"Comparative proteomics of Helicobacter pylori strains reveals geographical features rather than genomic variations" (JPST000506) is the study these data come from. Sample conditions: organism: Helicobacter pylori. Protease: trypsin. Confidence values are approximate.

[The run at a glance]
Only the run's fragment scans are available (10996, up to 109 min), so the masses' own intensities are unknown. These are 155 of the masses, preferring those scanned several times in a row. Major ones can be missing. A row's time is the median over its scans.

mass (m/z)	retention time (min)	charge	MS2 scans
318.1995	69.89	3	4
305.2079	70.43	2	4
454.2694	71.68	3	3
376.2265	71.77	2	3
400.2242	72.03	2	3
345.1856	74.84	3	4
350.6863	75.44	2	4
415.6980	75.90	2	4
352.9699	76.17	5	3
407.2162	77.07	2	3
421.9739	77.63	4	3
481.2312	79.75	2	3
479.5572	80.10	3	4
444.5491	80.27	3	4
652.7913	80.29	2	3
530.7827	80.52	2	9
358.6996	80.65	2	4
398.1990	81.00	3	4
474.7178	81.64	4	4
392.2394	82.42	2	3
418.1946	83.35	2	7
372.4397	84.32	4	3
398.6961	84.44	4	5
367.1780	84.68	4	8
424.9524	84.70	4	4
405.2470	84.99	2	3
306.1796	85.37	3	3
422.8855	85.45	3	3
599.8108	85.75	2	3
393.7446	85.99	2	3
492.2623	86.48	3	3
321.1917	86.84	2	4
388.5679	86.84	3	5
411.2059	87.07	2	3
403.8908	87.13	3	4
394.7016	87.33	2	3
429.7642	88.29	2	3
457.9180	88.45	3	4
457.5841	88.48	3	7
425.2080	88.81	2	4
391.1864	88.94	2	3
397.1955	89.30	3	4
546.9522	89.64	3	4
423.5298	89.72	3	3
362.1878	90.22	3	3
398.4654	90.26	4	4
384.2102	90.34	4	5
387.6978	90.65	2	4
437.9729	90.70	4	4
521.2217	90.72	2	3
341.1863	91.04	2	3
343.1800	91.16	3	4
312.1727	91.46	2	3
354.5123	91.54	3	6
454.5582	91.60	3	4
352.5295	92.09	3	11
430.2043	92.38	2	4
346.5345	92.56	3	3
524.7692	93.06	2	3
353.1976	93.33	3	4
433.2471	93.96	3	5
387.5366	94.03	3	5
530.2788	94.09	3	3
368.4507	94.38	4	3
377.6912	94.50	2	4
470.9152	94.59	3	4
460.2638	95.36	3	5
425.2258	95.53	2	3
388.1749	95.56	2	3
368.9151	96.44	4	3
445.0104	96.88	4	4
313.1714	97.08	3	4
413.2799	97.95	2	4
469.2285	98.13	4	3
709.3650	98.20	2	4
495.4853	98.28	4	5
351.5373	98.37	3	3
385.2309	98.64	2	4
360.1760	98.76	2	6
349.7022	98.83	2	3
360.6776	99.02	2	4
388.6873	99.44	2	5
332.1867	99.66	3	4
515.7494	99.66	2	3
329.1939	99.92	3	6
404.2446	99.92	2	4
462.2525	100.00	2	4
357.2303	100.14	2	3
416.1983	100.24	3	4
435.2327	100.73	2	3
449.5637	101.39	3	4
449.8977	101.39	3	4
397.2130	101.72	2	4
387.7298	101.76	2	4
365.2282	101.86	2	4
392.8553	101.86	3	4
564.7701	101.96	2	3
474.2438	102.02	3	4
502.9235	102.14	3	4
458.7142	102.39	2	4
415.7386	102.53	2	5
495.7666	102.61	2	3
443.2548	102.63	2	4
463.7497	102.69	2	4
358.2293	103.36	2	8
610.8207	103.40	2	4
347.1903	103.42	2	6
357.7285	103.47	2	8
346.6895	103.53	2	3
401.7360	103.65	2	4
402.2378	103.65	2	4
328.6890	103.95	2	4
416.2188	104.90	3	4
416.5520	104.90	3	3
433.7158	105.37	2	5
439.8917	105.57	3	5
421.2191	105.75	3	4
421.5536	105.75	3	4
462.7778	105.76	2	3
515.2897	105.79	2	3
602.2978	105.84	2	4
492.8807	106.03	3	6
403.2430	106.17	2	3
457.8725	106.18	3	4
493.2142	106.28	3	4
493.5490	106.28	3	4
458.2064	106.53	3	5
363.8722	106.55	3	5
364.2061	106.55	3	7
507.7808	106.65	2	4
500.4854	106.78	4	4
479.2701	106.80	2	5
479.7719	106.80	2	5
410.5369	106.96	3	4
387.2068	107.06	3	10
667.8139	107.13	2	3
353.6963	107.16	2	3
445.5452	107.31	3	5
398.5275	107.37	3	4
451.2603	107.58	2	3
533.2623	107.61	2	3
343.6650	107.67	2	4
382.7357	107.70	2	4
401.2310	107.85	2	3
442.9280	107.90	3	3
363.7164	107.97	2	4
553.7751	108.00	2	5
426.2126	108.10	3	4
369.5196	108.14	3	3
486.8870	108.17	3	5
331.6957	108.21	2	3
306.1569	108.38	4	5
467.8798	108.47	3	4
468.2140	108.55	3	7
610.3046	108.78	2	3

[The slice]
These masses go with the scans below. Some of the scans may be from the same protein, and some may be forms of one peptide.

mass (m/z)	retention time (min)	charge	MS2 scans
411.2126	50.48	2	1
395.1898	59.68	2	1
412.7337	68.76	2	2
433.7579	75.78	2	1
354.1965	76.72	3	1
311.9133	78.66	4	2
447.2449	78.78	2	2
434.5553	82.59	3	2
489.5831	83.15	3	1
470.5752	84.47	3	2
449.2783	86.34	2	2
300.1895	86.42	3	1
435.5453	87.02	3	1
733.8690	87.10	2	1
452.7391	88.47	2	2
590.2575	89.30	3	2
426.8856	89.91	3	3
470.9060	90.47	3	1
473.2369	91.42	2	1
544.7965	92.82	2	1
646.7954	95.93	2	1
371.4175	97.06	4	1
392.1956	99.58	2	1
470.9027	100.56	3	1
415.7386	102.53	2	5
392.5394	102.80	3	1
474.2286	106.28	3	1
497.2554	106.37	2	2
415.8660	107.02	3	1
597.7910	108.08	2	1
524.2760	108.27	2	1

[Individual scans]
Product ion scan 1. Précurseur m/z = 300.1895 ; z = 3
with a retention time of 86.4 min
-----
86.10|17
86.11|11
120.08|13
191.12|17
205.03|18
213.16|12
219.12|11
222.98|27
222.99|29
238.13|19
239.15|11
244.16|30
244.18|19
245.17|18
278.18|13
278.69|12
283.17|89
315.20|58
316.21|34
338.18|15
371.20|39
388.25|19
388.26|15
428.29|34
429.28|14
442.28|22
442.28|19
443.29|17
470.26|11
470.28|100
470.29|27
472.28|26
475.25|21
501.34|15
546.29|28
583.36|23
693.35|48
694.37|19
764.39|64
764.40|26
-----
Rank 1: VRDVIAPK at M+1 (probable)
Peak labels:
- 244.16: y2+
- 315.20: y3+
- 428.29: y4+
- 371.20: b3+
- 470.28: b4+
- 583.36: b5+
- 239.15: b2-NH3+
- 283.17: b5-H2O++
- 442.28: a4+
- 86.10: imm(L/I)

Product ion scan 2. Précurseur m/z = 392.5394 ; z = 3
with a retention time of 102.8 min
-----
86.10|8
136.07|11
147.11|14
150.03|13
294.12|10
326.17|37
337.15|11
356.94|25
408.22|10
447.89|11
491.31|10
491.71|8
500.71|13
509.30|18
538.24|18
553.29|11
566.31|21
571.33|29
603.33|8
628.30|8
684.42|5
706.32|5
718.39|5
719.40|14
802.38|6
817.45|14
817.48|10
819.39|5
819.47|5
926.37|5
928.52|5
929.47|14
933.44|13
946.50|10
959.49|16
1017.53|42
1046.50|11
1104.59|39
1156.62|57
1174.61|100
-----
Rank 1: ASAEVYH(cam)TLK (favoured)
Peak labels:
- 147.11: y1+
- 718.39: y5+
- 817.45: y6+
- 946.50: y7+
- 1017.53: y8+
- 929.47: y7-NH3+
- 136.07: imm(Y)

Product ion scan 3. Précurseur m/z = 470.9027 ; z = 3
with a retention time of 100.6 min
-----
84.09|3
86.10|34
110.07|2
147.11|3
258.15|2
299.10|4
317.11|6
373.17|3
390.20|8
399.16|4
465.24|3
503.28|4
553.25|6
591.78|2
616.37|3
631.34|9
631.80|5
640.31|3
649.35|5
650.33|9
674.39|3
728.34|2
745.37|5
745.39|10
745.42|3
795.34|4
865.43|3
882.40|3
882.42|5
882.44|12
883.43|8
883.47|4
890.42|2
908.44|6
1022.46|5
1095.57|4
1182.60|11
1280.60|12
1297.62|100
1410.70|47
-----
Rank 1: IN(deam)SNVHNGAINEK (probable); alternatively INSN(deam)VHNGAINEK (outside chance)
The peaks do not settle the modification site.
Peak labels for the leading candidate:
- 147.11: y1+
- 390.20: y3+
- 503.28: y4+
- 631.34: y6+
- 745.39: y7+
- 882.44: y8+
- 1095.57: y10+
- 1182.60: y11+
- 1297.62: y12+
- 908.44: b9+
- 258.15: y2-H2O+
- 373.17: y3-NH3+
- 728.34: y7-NH3+
- 1280.60: y12-NH3+
- 640.31: y12-H2O++
- 890.42: b9-H2O+
- 1410.70: precursor+
- 299.10: internal N(deam)SN-H2O
- 317.11: internal N(deam)SN
- 86.10: imm(L/I)

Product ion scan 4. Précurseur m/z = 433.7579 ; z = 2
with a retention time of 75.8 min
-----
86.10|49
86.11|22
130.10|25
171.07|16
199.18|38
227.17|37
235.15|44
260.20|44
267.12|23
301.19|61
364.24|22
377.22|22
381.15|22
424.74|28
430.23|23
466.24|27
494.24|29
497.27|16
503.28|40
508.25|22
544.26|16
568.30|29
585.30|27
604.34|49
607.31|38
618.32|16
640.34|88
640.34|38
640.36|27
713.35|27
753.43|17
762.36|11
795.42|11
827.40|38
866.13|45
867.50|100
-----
Rank 1: IIHNEIK (outside chance)
Peak labels:
- 260.20: y2+
- 503.28: y4+
- 640.34: y5+
- 753.43: y6+
- 377.22: y6++
- 227.17: b2+
- 364.24: b3+
- 607.31: b5+
- 199.18: a2+
- 381.15: internal HNE
- 86.10: imm(L/I)

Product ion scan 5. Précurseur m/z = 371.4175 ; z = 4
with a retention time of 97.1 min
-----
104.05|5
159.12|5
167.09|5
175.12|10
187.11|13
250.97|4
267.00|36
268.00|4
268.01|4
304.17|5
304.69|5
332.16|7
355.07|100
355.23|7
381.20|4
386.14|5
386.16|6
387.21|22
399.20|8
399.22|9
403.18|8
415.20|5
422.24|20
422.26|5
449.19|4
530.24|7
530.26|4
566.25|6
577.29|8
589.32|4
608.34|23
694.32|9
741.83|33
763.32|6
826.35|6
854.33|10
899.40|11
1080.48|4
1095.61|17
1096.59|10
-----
Rank 1: (cam)-HHAYQC(cam)VMSHR (outside chance); alternatively HH(cam)AYQC(cam)VMSHR (outside chance); alternatively H(cam)HAYQC(cam)VMSHR (outside chance)
The peaks do not settle the modification site.
Peak labels for the leading candidate:
- 175.12: y1+
- 399.22: y3+
- 1080.48: y8+
- 403.18: b3+
- 566.25: b4+
- 694.32: b5+
- 854.33: b6+
- 381.20: y3-H2O+
- 899.40: y7-H2O+
- 167.09: a1+
- 826.35: a6+
- 741.83: precursor++
- 104.05: imm(M)

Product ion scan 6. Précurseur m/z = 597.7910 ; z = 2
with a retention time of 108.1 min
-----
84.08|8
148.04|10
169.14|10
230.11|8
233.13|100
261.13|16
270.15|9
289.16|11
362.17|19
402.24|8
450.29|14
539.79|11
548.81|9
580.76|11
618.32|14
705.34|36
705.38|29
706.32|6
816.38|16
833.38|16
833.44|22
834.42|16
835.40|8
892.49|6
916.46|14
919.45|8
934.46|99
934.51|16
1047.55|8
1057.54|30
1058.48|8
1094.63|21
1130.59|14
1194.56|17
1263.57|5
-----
Rank 1: M(ox)ITQSSELNR (secure)
Peak labels:
- 289.16: y2+
- 618.32: y5+
- 705.34: y6+
- 934.46: y8+
- 1047.55: y9+
- 261.13: b2+
- 362.17: b3+
- 816.38: y7-NH3+
- 916.46: y8-H2O+
- 233.13: a2+
- 230.11: internal TQ

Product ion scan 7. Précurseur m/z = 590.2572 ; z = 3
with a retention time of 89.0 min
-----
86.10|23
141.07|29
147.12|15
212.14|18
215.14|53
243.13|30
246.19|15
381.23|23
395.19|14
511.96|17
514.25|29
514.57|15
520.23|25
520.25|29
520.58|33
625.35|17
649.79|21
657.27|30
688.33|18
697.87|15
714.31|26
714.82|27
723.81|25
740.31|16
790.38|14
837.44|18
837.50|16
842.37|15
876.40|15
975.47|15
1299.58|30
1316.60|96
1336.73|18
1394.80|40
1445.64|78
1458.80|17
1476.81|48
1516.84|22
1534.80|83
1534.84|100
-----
Rank 1: no confident match

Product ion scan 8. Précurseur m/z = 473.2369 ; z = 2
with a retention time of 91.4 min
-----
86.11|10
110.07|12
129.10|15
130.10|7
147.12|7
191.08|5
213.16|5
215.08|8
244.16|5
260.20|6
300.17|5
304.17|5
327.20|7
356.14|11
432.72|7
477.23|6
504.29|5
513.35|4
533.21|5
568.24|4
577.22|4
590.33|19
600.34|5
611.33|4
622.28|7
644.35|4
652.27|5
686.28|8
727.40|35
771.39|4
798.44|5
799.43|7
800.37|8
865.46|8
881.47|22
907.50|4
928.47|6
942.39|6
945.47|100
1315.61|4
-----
Rank 1: M(ox)AHLC(cam)GIK (probable)
Peak labels:
- 260.20: y2+
- 590.33: y5+
- 727.40: y6+
- 798.44: y7+
- 356.14: b3+
- 686.28: b6+
- 622.28: b6-CH4SO+
- 945.47: precursor+

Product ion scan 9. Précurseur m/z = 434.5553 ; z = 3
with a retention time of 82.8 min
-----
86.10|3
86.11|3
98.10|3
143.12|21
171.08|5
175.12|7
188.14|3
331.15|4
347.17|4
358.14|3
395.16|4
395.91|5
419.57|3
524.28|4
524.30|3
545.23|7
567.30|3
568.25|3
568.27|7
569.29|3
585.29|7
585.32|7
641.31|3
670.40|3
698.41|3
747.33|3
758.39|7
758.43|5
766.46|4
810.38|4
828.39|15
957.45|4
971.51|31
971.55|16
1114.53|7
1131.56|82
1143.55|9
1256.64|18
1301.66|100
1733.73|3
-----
Rank 1: (cam)-IC(cam)GRPHSVYR (probable)
Peak labels:
- 175.12: y1+
- 524.28: y4+
- 758.39: y6+
- 971.51: y8+
- 1131.56: y9+
- 331.15: b2+
- 641.31: b5+
- 1114.53: y9-NH3+
- 143.12: a1+
- 86.10: imm(L/I)

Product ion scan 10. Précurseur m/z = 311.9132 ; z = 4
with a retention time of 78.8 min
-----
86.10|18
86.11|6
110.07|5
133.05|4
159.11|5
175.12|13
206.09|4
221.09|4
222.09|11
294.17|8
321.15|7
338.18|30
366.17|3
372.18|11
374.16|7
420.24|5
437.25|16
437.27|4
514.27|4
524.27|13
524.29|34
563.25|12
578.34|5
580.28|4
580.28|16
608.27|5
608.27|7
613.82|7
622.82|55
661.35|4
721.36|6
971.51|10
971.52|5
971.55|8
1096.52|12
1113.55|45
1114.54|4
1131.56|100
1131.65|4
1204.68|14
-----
Compared with scan 9, the neutral mass is about 57.02 Da lighter. The peaks in common include scan 9's y1+, y8+ and y9+.
Rank 1: IC(cam)GRPHSVYR (secure)
Peak labels:
- 175.12: y1+
- 338.18: y2+
- 437.25: y3+
- 524.29: y4+
- 661.35: y5+
- 971.52: y8+
- 1131.56: y9+
- 721.36: b6+
- 321.15: y2-NH3+
- 1113.55: y9-H2O+
- 1114.54: y9-NH3+
- 622.82: precursor++
- 374.16: internal C(cam)GR
- 86.10: imm(L/I)
- 110.07: imm(H)

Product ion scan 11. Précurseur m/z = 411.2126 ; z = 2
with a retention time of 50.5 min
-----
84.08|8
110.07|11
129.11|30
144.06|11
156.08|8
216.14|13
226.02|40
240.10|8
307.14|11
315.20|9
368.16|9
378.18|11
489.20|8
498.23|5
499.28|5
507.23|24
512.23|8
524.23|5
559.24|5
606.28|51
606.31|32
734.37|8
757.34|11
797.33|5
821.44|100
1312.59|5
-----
Rank 1: SKVEAC(cam)K (probable)
Peak labels:
- 307.14: y2+
- 378.18: y3+
- 507.23: y4+
- 606.28: y5+
- 734.37: y6+
- 216.14: b2+
- 315.20: b3+

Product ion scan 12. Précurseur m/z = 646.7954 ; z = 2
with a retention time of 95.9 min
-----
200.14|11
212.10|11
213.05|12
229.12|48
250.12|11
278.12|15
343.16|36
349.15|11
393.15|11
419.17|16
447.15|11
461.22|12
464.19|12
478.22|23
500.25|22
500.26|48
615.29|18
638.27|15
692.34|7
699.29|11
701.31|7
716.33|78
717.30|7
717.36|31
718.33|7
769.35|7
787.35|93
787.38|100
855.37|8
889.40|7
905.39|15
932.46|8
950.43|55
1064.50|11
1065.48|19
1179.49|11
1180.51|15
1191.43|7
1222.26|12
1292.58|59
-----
Rank 1: LDNYATN(deam)SHTR (secure)
Peak labels:
- 500.26: y4+
- 615.29: y5+
- 716.33: y6+
- 787.38: y7+
- 950.43: y8+
- 1179.49: y10+
- 229.12: b2+
- 343.16: b3+
- 699.29: y6-NH3+
- 769.35: y7-H2O+

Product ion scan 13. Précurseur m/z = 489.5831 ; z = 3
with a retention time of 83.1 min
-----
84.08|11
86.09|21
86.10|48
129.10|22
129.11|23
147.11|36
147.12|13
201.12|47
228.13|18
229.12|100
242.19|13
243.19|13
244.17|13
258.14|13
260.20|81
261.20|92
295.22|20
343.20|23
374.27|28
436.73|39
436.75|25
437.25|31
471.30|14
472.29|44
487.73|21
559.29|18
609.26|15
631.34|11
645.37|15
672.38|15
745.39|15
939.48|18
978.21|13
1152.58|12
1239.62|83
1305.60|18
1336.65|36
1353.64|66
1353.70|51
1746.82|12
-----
Compared with scan 3, the neutral mass is about 56.04 Da heavier. Shared peaks include scan 3's y1+, y6+ and y7+. Shifted by that mass: that scan's y12+ to 1353.64.
Rank 1: INSNVH(cam)NGAINEK (probable)
Peak labels:
- 147.11: y1+
- 631.34: y6+
- 745.39: y7+
- 939.48: y8+
- 1152.58: y10+
- 1239.62: y11+
- 1353.64: y12+
- 228.13: b2+
- 129.10: y1-H2O+
- 258.14: y2-H2O+
- 1336.65: y12-NH3+
- 84.08: imm(K-NH3)
- 86.09: imm(L/I)

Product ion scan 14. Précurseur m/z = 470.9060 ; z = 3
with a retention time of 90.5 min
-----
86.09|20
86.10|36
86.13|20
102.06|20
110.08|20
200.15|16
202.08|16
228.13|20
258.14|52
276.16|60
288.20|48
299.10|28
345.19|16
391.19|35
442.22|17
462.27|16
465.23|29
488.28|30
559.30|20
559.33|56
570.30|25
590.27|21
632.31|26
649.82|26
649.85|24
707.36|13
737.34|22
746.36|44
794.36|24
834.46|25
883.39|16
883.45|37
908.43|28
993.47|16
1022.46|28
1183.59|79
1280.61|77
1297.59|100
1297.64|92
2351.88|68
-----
Relative to scan 13, the neutral mass is about 56.03 Da lighter. Shared peaks include scan 13's b2+. Shifted by that mass: scan 13's y8+ to 883.45, y11+ to 1183.59, y12+ to 1297.59.
Rank 1: INSNVHNGAIN(deam)EK (favoured); alternatively INSNVHN(deam)GAINEK (outside chance)
The peaks do not settle the modification site.
Peak labels for the leading candidate:
- 276.16: y2+
- 391.19: y3+
- 746.36: y7+
- 883.45: y8+
- 442.22: y8++
- 1183.59: y11+
- 1297.59: y12+
- 228.13: b2+
- 258.14: y2-H2O+
- 1280.61: y12-NH3+
- 465.23: precursor-NH3+++
- 102.06: imm(E)

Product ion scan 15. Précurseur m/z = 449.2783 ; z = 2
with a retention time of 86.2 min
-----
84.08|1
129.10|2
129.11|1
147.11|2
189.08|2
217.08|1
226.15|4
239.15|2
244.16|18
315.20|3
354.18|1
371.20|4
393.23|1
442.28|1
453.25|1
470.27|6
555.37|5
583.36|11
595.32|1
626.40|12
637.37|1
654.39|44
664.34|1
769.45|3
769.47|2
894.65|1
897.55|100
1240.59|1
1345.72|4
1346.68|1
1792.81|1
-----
Rank 1: VRDVIAPK (secure)
Peak labels:
- 147.11: y1+
- 244.16: y2+
- 315.20: y3+
- 371.20: b3+
- 470.27: b4+
- 583.36: b5+
- 654.39: b6+
- 226.15: y2-H2O+
- 239.15: b2-NH3+
- 354.18: b3-NH3+
- 453.25: b4-NH3+
- 637.37: b6-NH3+
- 442.28: a4+
- 626.40: a6+
- 897.55: precursor+

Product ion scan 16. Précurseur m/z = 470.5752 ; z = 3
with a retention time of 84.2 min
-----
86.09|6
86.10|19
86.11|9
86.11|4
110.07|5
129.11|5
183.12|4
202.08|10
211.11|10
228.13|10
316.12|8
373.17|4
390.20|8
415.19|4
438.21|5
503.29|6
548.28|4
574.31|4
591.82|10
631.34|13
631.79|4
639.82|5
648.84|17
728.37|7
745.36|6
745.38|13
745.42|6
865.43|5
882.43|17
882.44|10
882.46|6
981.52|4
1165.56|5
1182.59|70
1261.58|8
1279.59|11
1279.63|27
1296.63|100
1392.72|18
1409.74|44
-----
Relative to scan 13, this peptide measures about 57.02 Da lighter. The peaks in common include scan 13's b2+, y6+ and y7+. Moved by the same mass: scan 13's y8+ to 882.44, y11+ to 1182.59, y12+ to 1296.63.
Rank 1: INSNVHNGAINEK (secure)
Peak labels:
- 390.20: y3+
- 631.34: y6+
- 745.38: y7+
- 882.44: y8+
- 981.52: y9+
- 548.28: y10++
- 1182.59: y11+
- 1296.63: y12+
- 228.13: b2+
- 1165.56: y11-NH3+
- 639.82: y12-H2O++
- 211.11: b2-NH3+
- 415.19: internal NSNV
- 438.21: internal SNVH
- 110.07: imm(H)

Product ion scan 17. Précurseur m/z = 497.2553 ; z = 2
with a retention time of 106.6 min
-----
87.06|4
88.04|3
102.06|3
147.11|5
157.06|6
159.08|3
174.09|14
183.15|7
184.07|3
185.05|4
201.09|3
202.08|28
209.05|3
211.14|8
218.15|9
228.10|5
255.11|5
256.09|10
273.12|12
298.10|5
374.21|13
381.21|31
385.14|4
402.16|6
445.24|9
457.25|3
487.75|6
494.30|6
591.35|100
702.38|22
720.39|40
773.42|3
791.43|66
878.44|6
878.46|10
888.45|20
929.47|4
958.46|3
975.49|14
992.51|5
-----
Rank 1: NSAEPIYAK at M+1 (secure)
Peak labels:
- 147.11: y1+
- 218.15: y2+
- 381.21: y3+
- 494.30: y4+
- 591.35: y5+
- 720.39: y6+
- 791.43: y7+
- 878.46: y8+
- 202.08: b2+
- 273.12: b3+
- 402.16: b4+
- 702.38: y6-H2O+
- 773.42: y7-H2O+
- 184.07: b2-H2O+
- 185.05: b2-NH3+
- 255.11: b3-H2O+
- 256.09: b3-NH3+
- 385.14: b4-NH3+
- 174.09: a2+
- 487.75: precursor-H2O++
- 159.08: internal SA
- 183.15: internal PI-CO
- 201.09: internal AE
- 211.14: internal PI
- 374.21: internal PIY
- 445.24: internal PIYA
- 102.06: imm(E)

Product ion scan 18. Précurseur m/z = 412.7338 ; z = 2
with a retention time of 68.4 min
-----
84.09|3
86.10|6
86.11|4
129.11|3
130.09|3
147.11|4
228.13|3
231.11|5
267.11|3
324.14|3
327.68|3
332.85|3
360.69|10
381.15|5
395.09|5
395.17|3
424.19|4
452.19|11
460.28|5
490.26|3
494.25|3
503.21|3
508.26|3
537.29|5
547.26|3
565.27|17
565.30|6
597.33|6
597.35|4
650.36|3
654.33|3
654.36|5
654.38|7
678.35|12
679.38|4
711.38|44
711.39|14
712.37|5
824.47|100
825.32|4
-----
Rank 1: LGGHEAIK (secure)
Peak labels:
- 147.11: y1+
- 460.28: y4+
- 597.33: y5+
- 654.36: y6+
- 327.68: y6++
- 711.38: y7+
- 228.13: b3+
- 494.25: b5+
- 565.27: b6+
- 678.35: b7+
- 547.26: b6-H2O+
- 650.36: a7+
- 381.15: internal GGHE
- 86.10: imm(L/I)

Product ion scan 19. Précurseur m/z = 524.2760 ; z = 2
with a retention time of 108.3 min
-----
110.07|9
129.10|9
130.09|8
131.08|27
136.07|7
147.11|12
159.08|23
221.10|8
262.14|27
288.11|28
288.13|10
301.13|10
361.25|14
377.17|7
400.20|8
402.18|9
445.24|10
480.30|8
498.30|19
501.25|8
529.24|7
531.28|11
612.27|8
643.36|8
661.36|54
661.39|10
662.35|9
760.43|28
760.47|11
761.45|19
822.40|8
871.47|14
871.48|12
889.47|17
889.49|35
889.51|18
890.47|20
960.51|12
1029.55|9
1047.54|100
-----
Rank 1: SAEVYHTLK (secure)
Peak labels:
- 147.11: y1+
- 361.25: y3+
- 498.30: y4+
- 661.36: y5+
- 760.43: y6+
- 889.47: y7+
- 445.24: y7++
- 960.51: y8+
- 159.08: b2+
- 288.11: b3+
- 129.10: y1-H2O+
- 130.09: y1-NH3+
- 480.30: y4-H2O+
- 643.36: y5-H2O+
- 871.47: y7-H2O+
- 131.08: a2+
- 1047.54: precursor+
- 301.13: internal YH
- 400.20: internal VYH
- 501.25: internal VYHT
- 110.07: imm(H)
- 136.07: imm(Y)

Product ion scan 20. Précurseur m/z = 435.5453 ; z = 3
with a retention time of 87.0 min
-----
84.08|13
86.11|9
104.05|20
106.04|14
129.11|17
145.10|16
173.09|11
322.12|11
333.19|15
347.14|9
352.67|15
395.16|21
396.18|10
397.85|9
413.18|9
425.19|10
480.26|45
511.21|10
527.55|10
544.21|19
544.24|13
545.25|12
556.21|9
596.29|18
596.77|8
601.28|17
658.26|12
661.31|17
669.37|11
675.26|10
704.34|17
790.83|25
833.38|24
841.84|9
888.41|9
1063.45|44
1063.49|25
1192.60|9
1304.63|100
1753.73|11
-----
Rank 1: LKDEDSHFASR (favoured)
Peak labels:
- 333.19: y3+
- 480.26: y4+
- 704.34: y6+
- 352.67: y6++
- 1063.45: y9+
- 397.85: y10+++
- 601.28: b5+
- 413.18: b7++

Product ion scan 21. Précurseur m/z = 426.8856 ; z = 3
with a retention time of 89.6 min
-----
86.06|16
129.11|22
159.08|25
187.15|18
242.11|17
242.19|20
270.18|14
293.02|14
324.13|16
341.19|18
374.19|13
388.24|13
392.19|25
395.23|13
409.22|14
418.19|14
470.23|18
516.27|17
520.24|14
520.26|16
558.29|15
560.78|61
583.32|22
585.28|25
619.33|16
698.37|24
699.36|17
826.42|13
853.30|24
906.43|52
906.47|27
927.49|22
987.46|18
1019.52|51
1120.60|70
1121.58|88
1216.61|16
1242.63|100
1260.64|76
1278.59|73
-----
Rank 1: GTTIAHDIEH(cam)K (uncertain); alternatively GTTIAHDIEHK(cam) (outside chance)
The peaks do not settle the modification site.
Peak labels for the leading candidate:
- 341.19: y2+
- 470.23: y3+
- 583.32: y4+
- 906.43: y7+
- 1019.52: y8+
- 1120.60: y9+
- 560.78: y9++
- 374.19: y9+++
- 242.11: b3-H2O+
- 324.13: internal AHD

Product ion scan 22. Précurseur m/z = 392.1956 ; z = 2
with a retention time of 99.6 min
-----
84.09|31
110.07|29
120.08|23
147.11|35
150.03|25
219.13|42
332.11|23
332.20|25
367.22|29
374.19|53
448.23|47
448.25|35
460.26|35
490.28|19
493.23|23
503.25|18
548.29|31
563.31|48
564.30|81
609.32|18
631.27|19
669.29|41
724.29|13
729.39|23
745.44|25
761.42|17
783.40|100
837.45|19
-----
Rank 1: unassigned

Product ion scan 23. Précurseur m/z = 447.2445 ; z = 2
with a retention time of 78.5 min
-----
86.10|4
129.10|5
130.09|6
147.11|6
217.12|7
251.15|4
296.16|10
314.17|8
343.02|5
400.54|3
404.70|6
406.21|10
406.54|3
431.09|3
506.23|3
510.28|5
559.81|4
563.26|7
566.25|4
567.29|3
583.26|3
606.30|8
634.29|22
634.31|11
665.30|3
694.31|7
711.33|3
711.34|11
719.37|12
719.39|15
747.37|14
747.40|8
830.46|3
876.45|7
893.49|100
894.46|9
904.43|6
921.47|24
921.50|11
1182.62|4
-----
Rank 1: RYE(cam)GALK (outside chance); alternatively (cam)-RYEGALK (outside chance)
The peaks do not settle the modification site.
Peak labels for the leading candidate:
- 147.11: y1+
- 506.23: b3+
- 563.26: b4+
- 634.29: b5+
- 747.37: b6+
- 130.09: y1-NH3+
- 719.37: y6-H2O+

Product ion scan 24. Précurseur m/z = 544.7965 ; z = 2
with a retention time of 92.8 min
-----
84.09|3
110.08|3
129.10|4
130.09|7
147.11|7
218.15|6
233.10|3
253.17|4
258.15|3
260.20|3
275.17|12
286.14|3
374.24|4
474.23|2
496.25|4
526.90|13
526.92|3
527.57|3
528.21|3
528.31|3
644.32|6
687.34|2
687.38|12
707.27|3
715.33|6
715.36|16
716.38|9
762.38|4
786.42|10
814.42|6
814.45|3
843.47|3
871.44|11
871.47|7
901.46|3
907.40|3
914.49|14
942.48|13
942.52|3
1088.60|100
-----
Rank 1: (cam)-IREGMAVGAK (favoured)
Peak labels:
- 147.11: y1+
- 218.15: y2+
- 275.17: y3+
- 374.24: y4+
- 762.38: y8+
- 644.32: b5+
- 715.36: b6+
- 814.42: b7+
- 871.44: b8+
- 942.48: b9+
- 130.09: y1-NH3+
- 258.15: y3-NH3+
- 901.46: y9-NH3+
- 496.25: b4-NH3+
- 786.42: a7+
- 914.49: a9+

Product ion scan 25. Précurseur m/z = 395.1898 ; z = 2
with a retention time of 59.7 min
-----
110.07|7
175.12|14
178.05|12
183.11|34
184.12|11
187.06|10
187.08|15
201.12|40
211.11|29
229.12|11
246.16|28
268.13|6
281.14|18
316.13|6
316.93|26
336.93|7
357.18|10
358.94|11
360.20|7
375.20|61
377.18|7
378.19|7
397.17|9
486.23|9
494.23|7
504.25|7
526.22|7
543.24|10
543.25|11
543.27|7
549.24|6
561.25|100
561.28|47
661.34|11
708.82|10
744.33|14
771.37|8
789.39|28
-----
Rank 1: EVGEEAR (probable)
Peak labels:
- 246.16: y2+
- 375.20: y3+
- 504.25: y4+
- 281.14: y5++
- 229.12: b2+
- 357.18: y3-H2O+
- 486.23: y4-H2O+
- 543.25: y5-H2O+
- 211.11: b2-H2O+
- 268.13: b3-H2O+
- 397.17: b4-H2O+
- 526.22: b5-H2O+
- 201.12: a2+

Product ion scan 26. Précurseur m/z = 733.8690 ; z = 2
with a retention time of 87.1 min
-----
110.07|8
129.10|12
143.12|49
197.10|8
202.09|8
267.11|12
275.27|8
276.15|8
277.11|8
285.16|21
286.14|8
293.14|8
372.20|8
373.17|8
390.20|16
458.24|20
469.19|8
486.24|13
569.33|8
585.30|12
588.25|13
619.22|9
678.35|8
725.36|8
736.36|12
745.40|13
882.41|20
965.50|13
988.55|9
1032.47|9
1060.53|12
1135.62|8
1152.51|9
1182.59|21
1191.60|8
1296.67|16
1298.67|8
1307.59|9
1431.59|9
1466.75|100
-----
Rank 1: (cam)-INSNVHNGAINEK (uncertain)
Peak labels:
- 276.15: y2+
- 390.20: y3+
- 745.40: y7+
- 1182.59: y11+
- 285.16: b2+
- 486.24: b4+
- 585.30: b5+
- 1191.60: b11+
- 373.17: y3-NH3+
- 1060.53: b10-NH3+
- 458.24: a4+
- 725.36: precursor-NH3++
- 1466.75: precursor+
- 110.07: imm(H)

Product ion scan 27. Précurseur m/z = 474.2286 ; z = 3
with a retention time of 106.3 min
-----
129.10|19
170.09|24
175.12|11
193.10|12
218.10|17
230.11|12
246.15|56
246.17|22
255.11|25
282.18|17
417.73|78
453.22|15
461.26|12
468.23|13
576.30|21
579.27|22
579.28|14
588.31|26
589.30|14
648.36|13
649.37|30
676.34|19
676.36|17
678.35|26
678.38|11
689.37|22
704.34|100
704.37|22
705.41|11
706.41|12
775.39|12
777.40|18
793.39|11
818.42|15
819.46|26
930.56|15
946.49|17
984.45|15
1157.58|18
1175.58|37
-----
Rank 1: (cam)-GMTQQELDDAKK (outside chance); alternatively GM(cam)TQQELDDAKK (outside chance)
The peaks do not settle the modification site.
Peak labels for the leading candidate:
- 461.26: y4+
- 576.30: y5+
- 689.37: y6+
- 818.42: y7+
- 946.49: y8+
- 1175.58: y10+
- 129.10: y1-H2O+
- 1157.58: y10-H2O+
- 579.28: y10-H2O++
- 218.10: a2+
- 468.23: precursor-H2O+++

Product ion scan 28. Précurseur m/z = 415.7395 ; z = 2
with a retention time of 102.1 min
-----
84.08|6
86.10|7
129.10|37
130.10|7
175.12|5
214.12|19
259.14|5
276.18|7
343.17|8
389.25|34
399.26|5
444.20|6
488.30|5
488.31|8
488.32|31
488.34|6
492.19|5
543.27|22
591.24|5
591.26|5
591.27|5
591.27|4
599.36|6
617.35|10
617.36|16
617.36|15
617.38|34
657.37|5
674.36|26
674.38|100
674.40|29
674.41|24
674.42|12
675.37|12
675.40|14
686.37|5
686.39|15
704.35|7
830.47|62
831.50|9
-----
Rank 1: unidentified

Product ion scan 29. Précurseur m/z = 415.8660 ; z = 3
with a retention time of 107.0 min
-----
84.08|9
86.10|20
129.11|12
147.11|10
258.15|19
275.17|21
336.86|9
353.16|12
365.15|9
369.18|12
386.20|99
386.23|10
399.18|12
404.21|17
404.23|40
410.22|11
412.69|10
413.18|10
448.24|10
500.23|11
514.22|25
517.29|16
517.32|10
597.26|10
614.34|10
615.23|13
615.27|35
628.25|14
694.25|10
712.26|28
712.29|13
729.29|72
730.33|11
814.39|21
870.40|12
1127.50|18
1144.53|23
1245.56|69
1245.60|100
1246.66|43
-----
Rank 1: (cam)-TGHFDNLEQK (uncertain); alternatively TGH(cam)FDNLEQK (outside chance)
The peaks do not settle the modification site.
Peak labels for the leading candidate:
- 147.11: y1+
- 275.17: y2+
- 404.21: y3+
- 517.29: y4+
- 353.16: b3+
- 500.23: b4+
- 729.29: b6+
- 365.15: b6++
- 258.15: y2-NH3+
- 386.20: y3-H2O+
- 712.26: b6-NH3+
- 412.69: b7-H2O++
- 413.18: b7-NH3++

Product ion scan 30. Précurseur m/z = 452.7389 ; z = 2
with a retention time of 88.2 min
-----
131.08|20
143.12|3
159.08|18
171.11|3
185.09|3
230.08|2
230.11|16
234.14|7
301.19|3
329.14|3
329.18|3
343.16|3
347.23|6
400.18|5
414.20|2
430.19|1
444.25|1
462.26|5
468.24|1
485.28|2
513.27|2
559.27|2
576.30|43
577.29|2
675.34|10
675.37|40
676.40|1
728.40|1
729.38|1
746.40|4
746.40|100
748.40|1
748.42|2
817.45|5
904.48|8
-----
Rank 1: SAAVNDLSK (secure)
Peak labels:
- 234.14: y2+
- 347.23: y3+
- 462.26: y4+
- 576.30: y5+
- 675.37: y6+
- 746.40: y7+
- 817.45: y8+
- 159.08: b2+
- 230.11: b3+
- 329.18: b4+
- 444.25: y4-H2O+
- 559.27: y5-NH3+
- 728.40: y7-H2O+
- 729.38: y7-NH3+
- 131.08: a2+
- 301.19: a4+
- 904.48: precursor+
- 143.12: internal AV-CO
- 171.11: internal AV
- 230.08: internal ND
- 329.14: internal VND
- 343.16: internal NDL
- 400.18: internal AVND
- 430.19: internal NDLS

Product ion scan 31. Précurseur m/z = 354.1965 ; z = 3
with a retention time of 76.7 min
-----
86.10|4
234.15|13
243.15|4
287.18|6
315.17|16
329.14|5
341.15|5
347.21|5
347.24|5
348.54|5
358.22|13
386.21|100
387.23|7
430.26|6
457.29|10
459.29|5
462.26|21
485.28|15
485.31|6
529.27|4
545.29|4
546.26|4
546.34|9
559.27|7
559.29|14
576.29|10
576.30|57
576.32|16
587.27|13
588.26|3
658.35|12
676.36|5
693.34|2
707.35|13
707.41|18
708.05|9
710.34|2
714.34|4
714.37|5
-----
Relative to scan 30, this peptide measures about 156.10 Da heavier. Shared peaks include scan 30's y2+, y4+ and y5+. Moved by the same mass: that scan's b2+ to 315.17 (b3+ here), b3+ to 386.21 (b4+ here), b4+ to 485.28 (b5+ here).
Rank 1: RSAAVNDLSK (probable)
Peak labels:
- 234.15: y2+
- 462.26: y4+
- 576.30: y5+
- 315.17: b3+
- 386.21: b4+
- 485.28: b5+
- 243.15: b5++
- 559.27: y5-NH3+
- 658.35: y6-NH3+
- 287.18: a3+
- 358.22: a4+
- 457.29: a5+
- 329.14: internal VND

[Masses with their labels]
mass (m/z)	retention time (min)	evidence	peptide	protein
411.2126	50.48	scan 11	SKVEAC(cam)K	Hydantoinase/oxoprolinase family protein (A0A7K1P234)
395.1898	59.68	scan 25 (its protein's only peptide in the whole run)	EVGEEAR	ATP-binding protein (A0ABD6HI13) (rests on one peptide)
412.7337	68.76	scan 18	LGGHEAIK	rpsI
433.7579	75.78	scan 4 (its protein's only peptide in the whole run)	IIHNEIK (only a guess)	Chaperone protein ClpB (A0AAW8XIA8), if the peptide is right (rests on one peptide)
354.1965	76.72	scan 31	RSAAVNDLSK	cagA
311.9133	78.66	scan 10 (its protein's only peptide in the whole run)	IC(cam)GRPHSVYR	rpsZ (rests on one peptide)
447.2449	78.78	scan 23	RYE(cam)GALK (only a guess)	vdlD, if the peptide is right
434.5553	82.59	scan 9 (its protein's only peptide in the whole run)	(cam)-IC(cam)GRPHSVYR	rpsZ (rests on one peptide)
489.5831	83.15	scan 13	INSNVH(cam)NGAINEK	a variant or close relative of cagA
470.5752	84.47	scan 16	INSNVHNGAINEK	a variant or close relative of cagA
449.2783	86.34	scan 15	VRDVIAPK	mqnC
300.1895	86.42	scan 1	VRDVIAPK at M+1	mqnC
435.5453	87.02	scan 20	LKDEDSHFASR (uncertain)	htpG, if the peptide is right
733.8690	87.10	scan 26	(cam)-INSNVHNGAINEK (only a guess)	a variant or close relative of cagA, if the peptide is right
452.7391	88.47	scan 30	SAAVNDLSK	cagA
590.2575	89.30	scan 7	unlabelled	-
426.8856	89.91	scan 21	GTTIAHDIEH(cam)K (only a guess)	rpsE, if the peptide is right
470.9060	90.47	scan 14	INSNVHNGAIN(deam)EK (site uncertain)	a variant or close relative of cagA
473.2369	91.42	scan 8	M(ox)AHLC(cam)GIK	mqnC
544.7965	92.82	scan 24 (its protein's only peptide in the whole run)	(cam)-IREGMAVGAK (uncertain)	rplE, if the peptide is right (rests on one peptide)
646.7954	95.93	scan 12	LDNYATN(deam)SHTR	cagA
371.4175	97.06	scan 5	(cam)-HHAYQC(cam)VMSHR (only a guess)	eno, if the peptide is right
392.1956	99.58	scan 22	unlabelled	-
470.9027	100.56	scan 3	IN(deam)SNVHNGAINEK (site uncertain)	a variant or close relative of cagA
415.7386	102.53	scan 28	unlabelled	-
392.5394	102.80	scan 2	ASAEVYH(cam)TLK (uncertain)	eno, if the peptide is right
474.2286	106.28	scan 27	(cam)-GMTQQELDDAKK (only a guess)	Insulinase family protein (A0AAE7TSN3), if the peptide is right
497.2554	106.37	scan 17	NSAEPIYAK at M+1	a variant or close relative of cagA
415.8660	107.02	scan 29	(cam)-TGHFDNLEQK (only a guess)	a variant or close relative of cagA, if the peptide is right
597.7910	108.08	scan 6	M(ox)ITQSSELNR	Phosphoesterase (A0ABD6QVG0)
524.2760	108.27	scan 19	SAEVYHTLK	eno

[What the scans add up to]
- Scans 1, 8 and 15: 2 peptides of Cyclic dehypoxanthine futalosine synthase (mqnC, A0AB74KMV3). These scans cover residues 199-206 and 219-226 of its 383 residues.
- Scans 3, 12, 13, 14, 16, 17, 30 and 31: 5 peptides of Cag pathogenicity island protein (cagA, Q9RF16) or of its close relatives. Scans 26 and 29 may belong here too.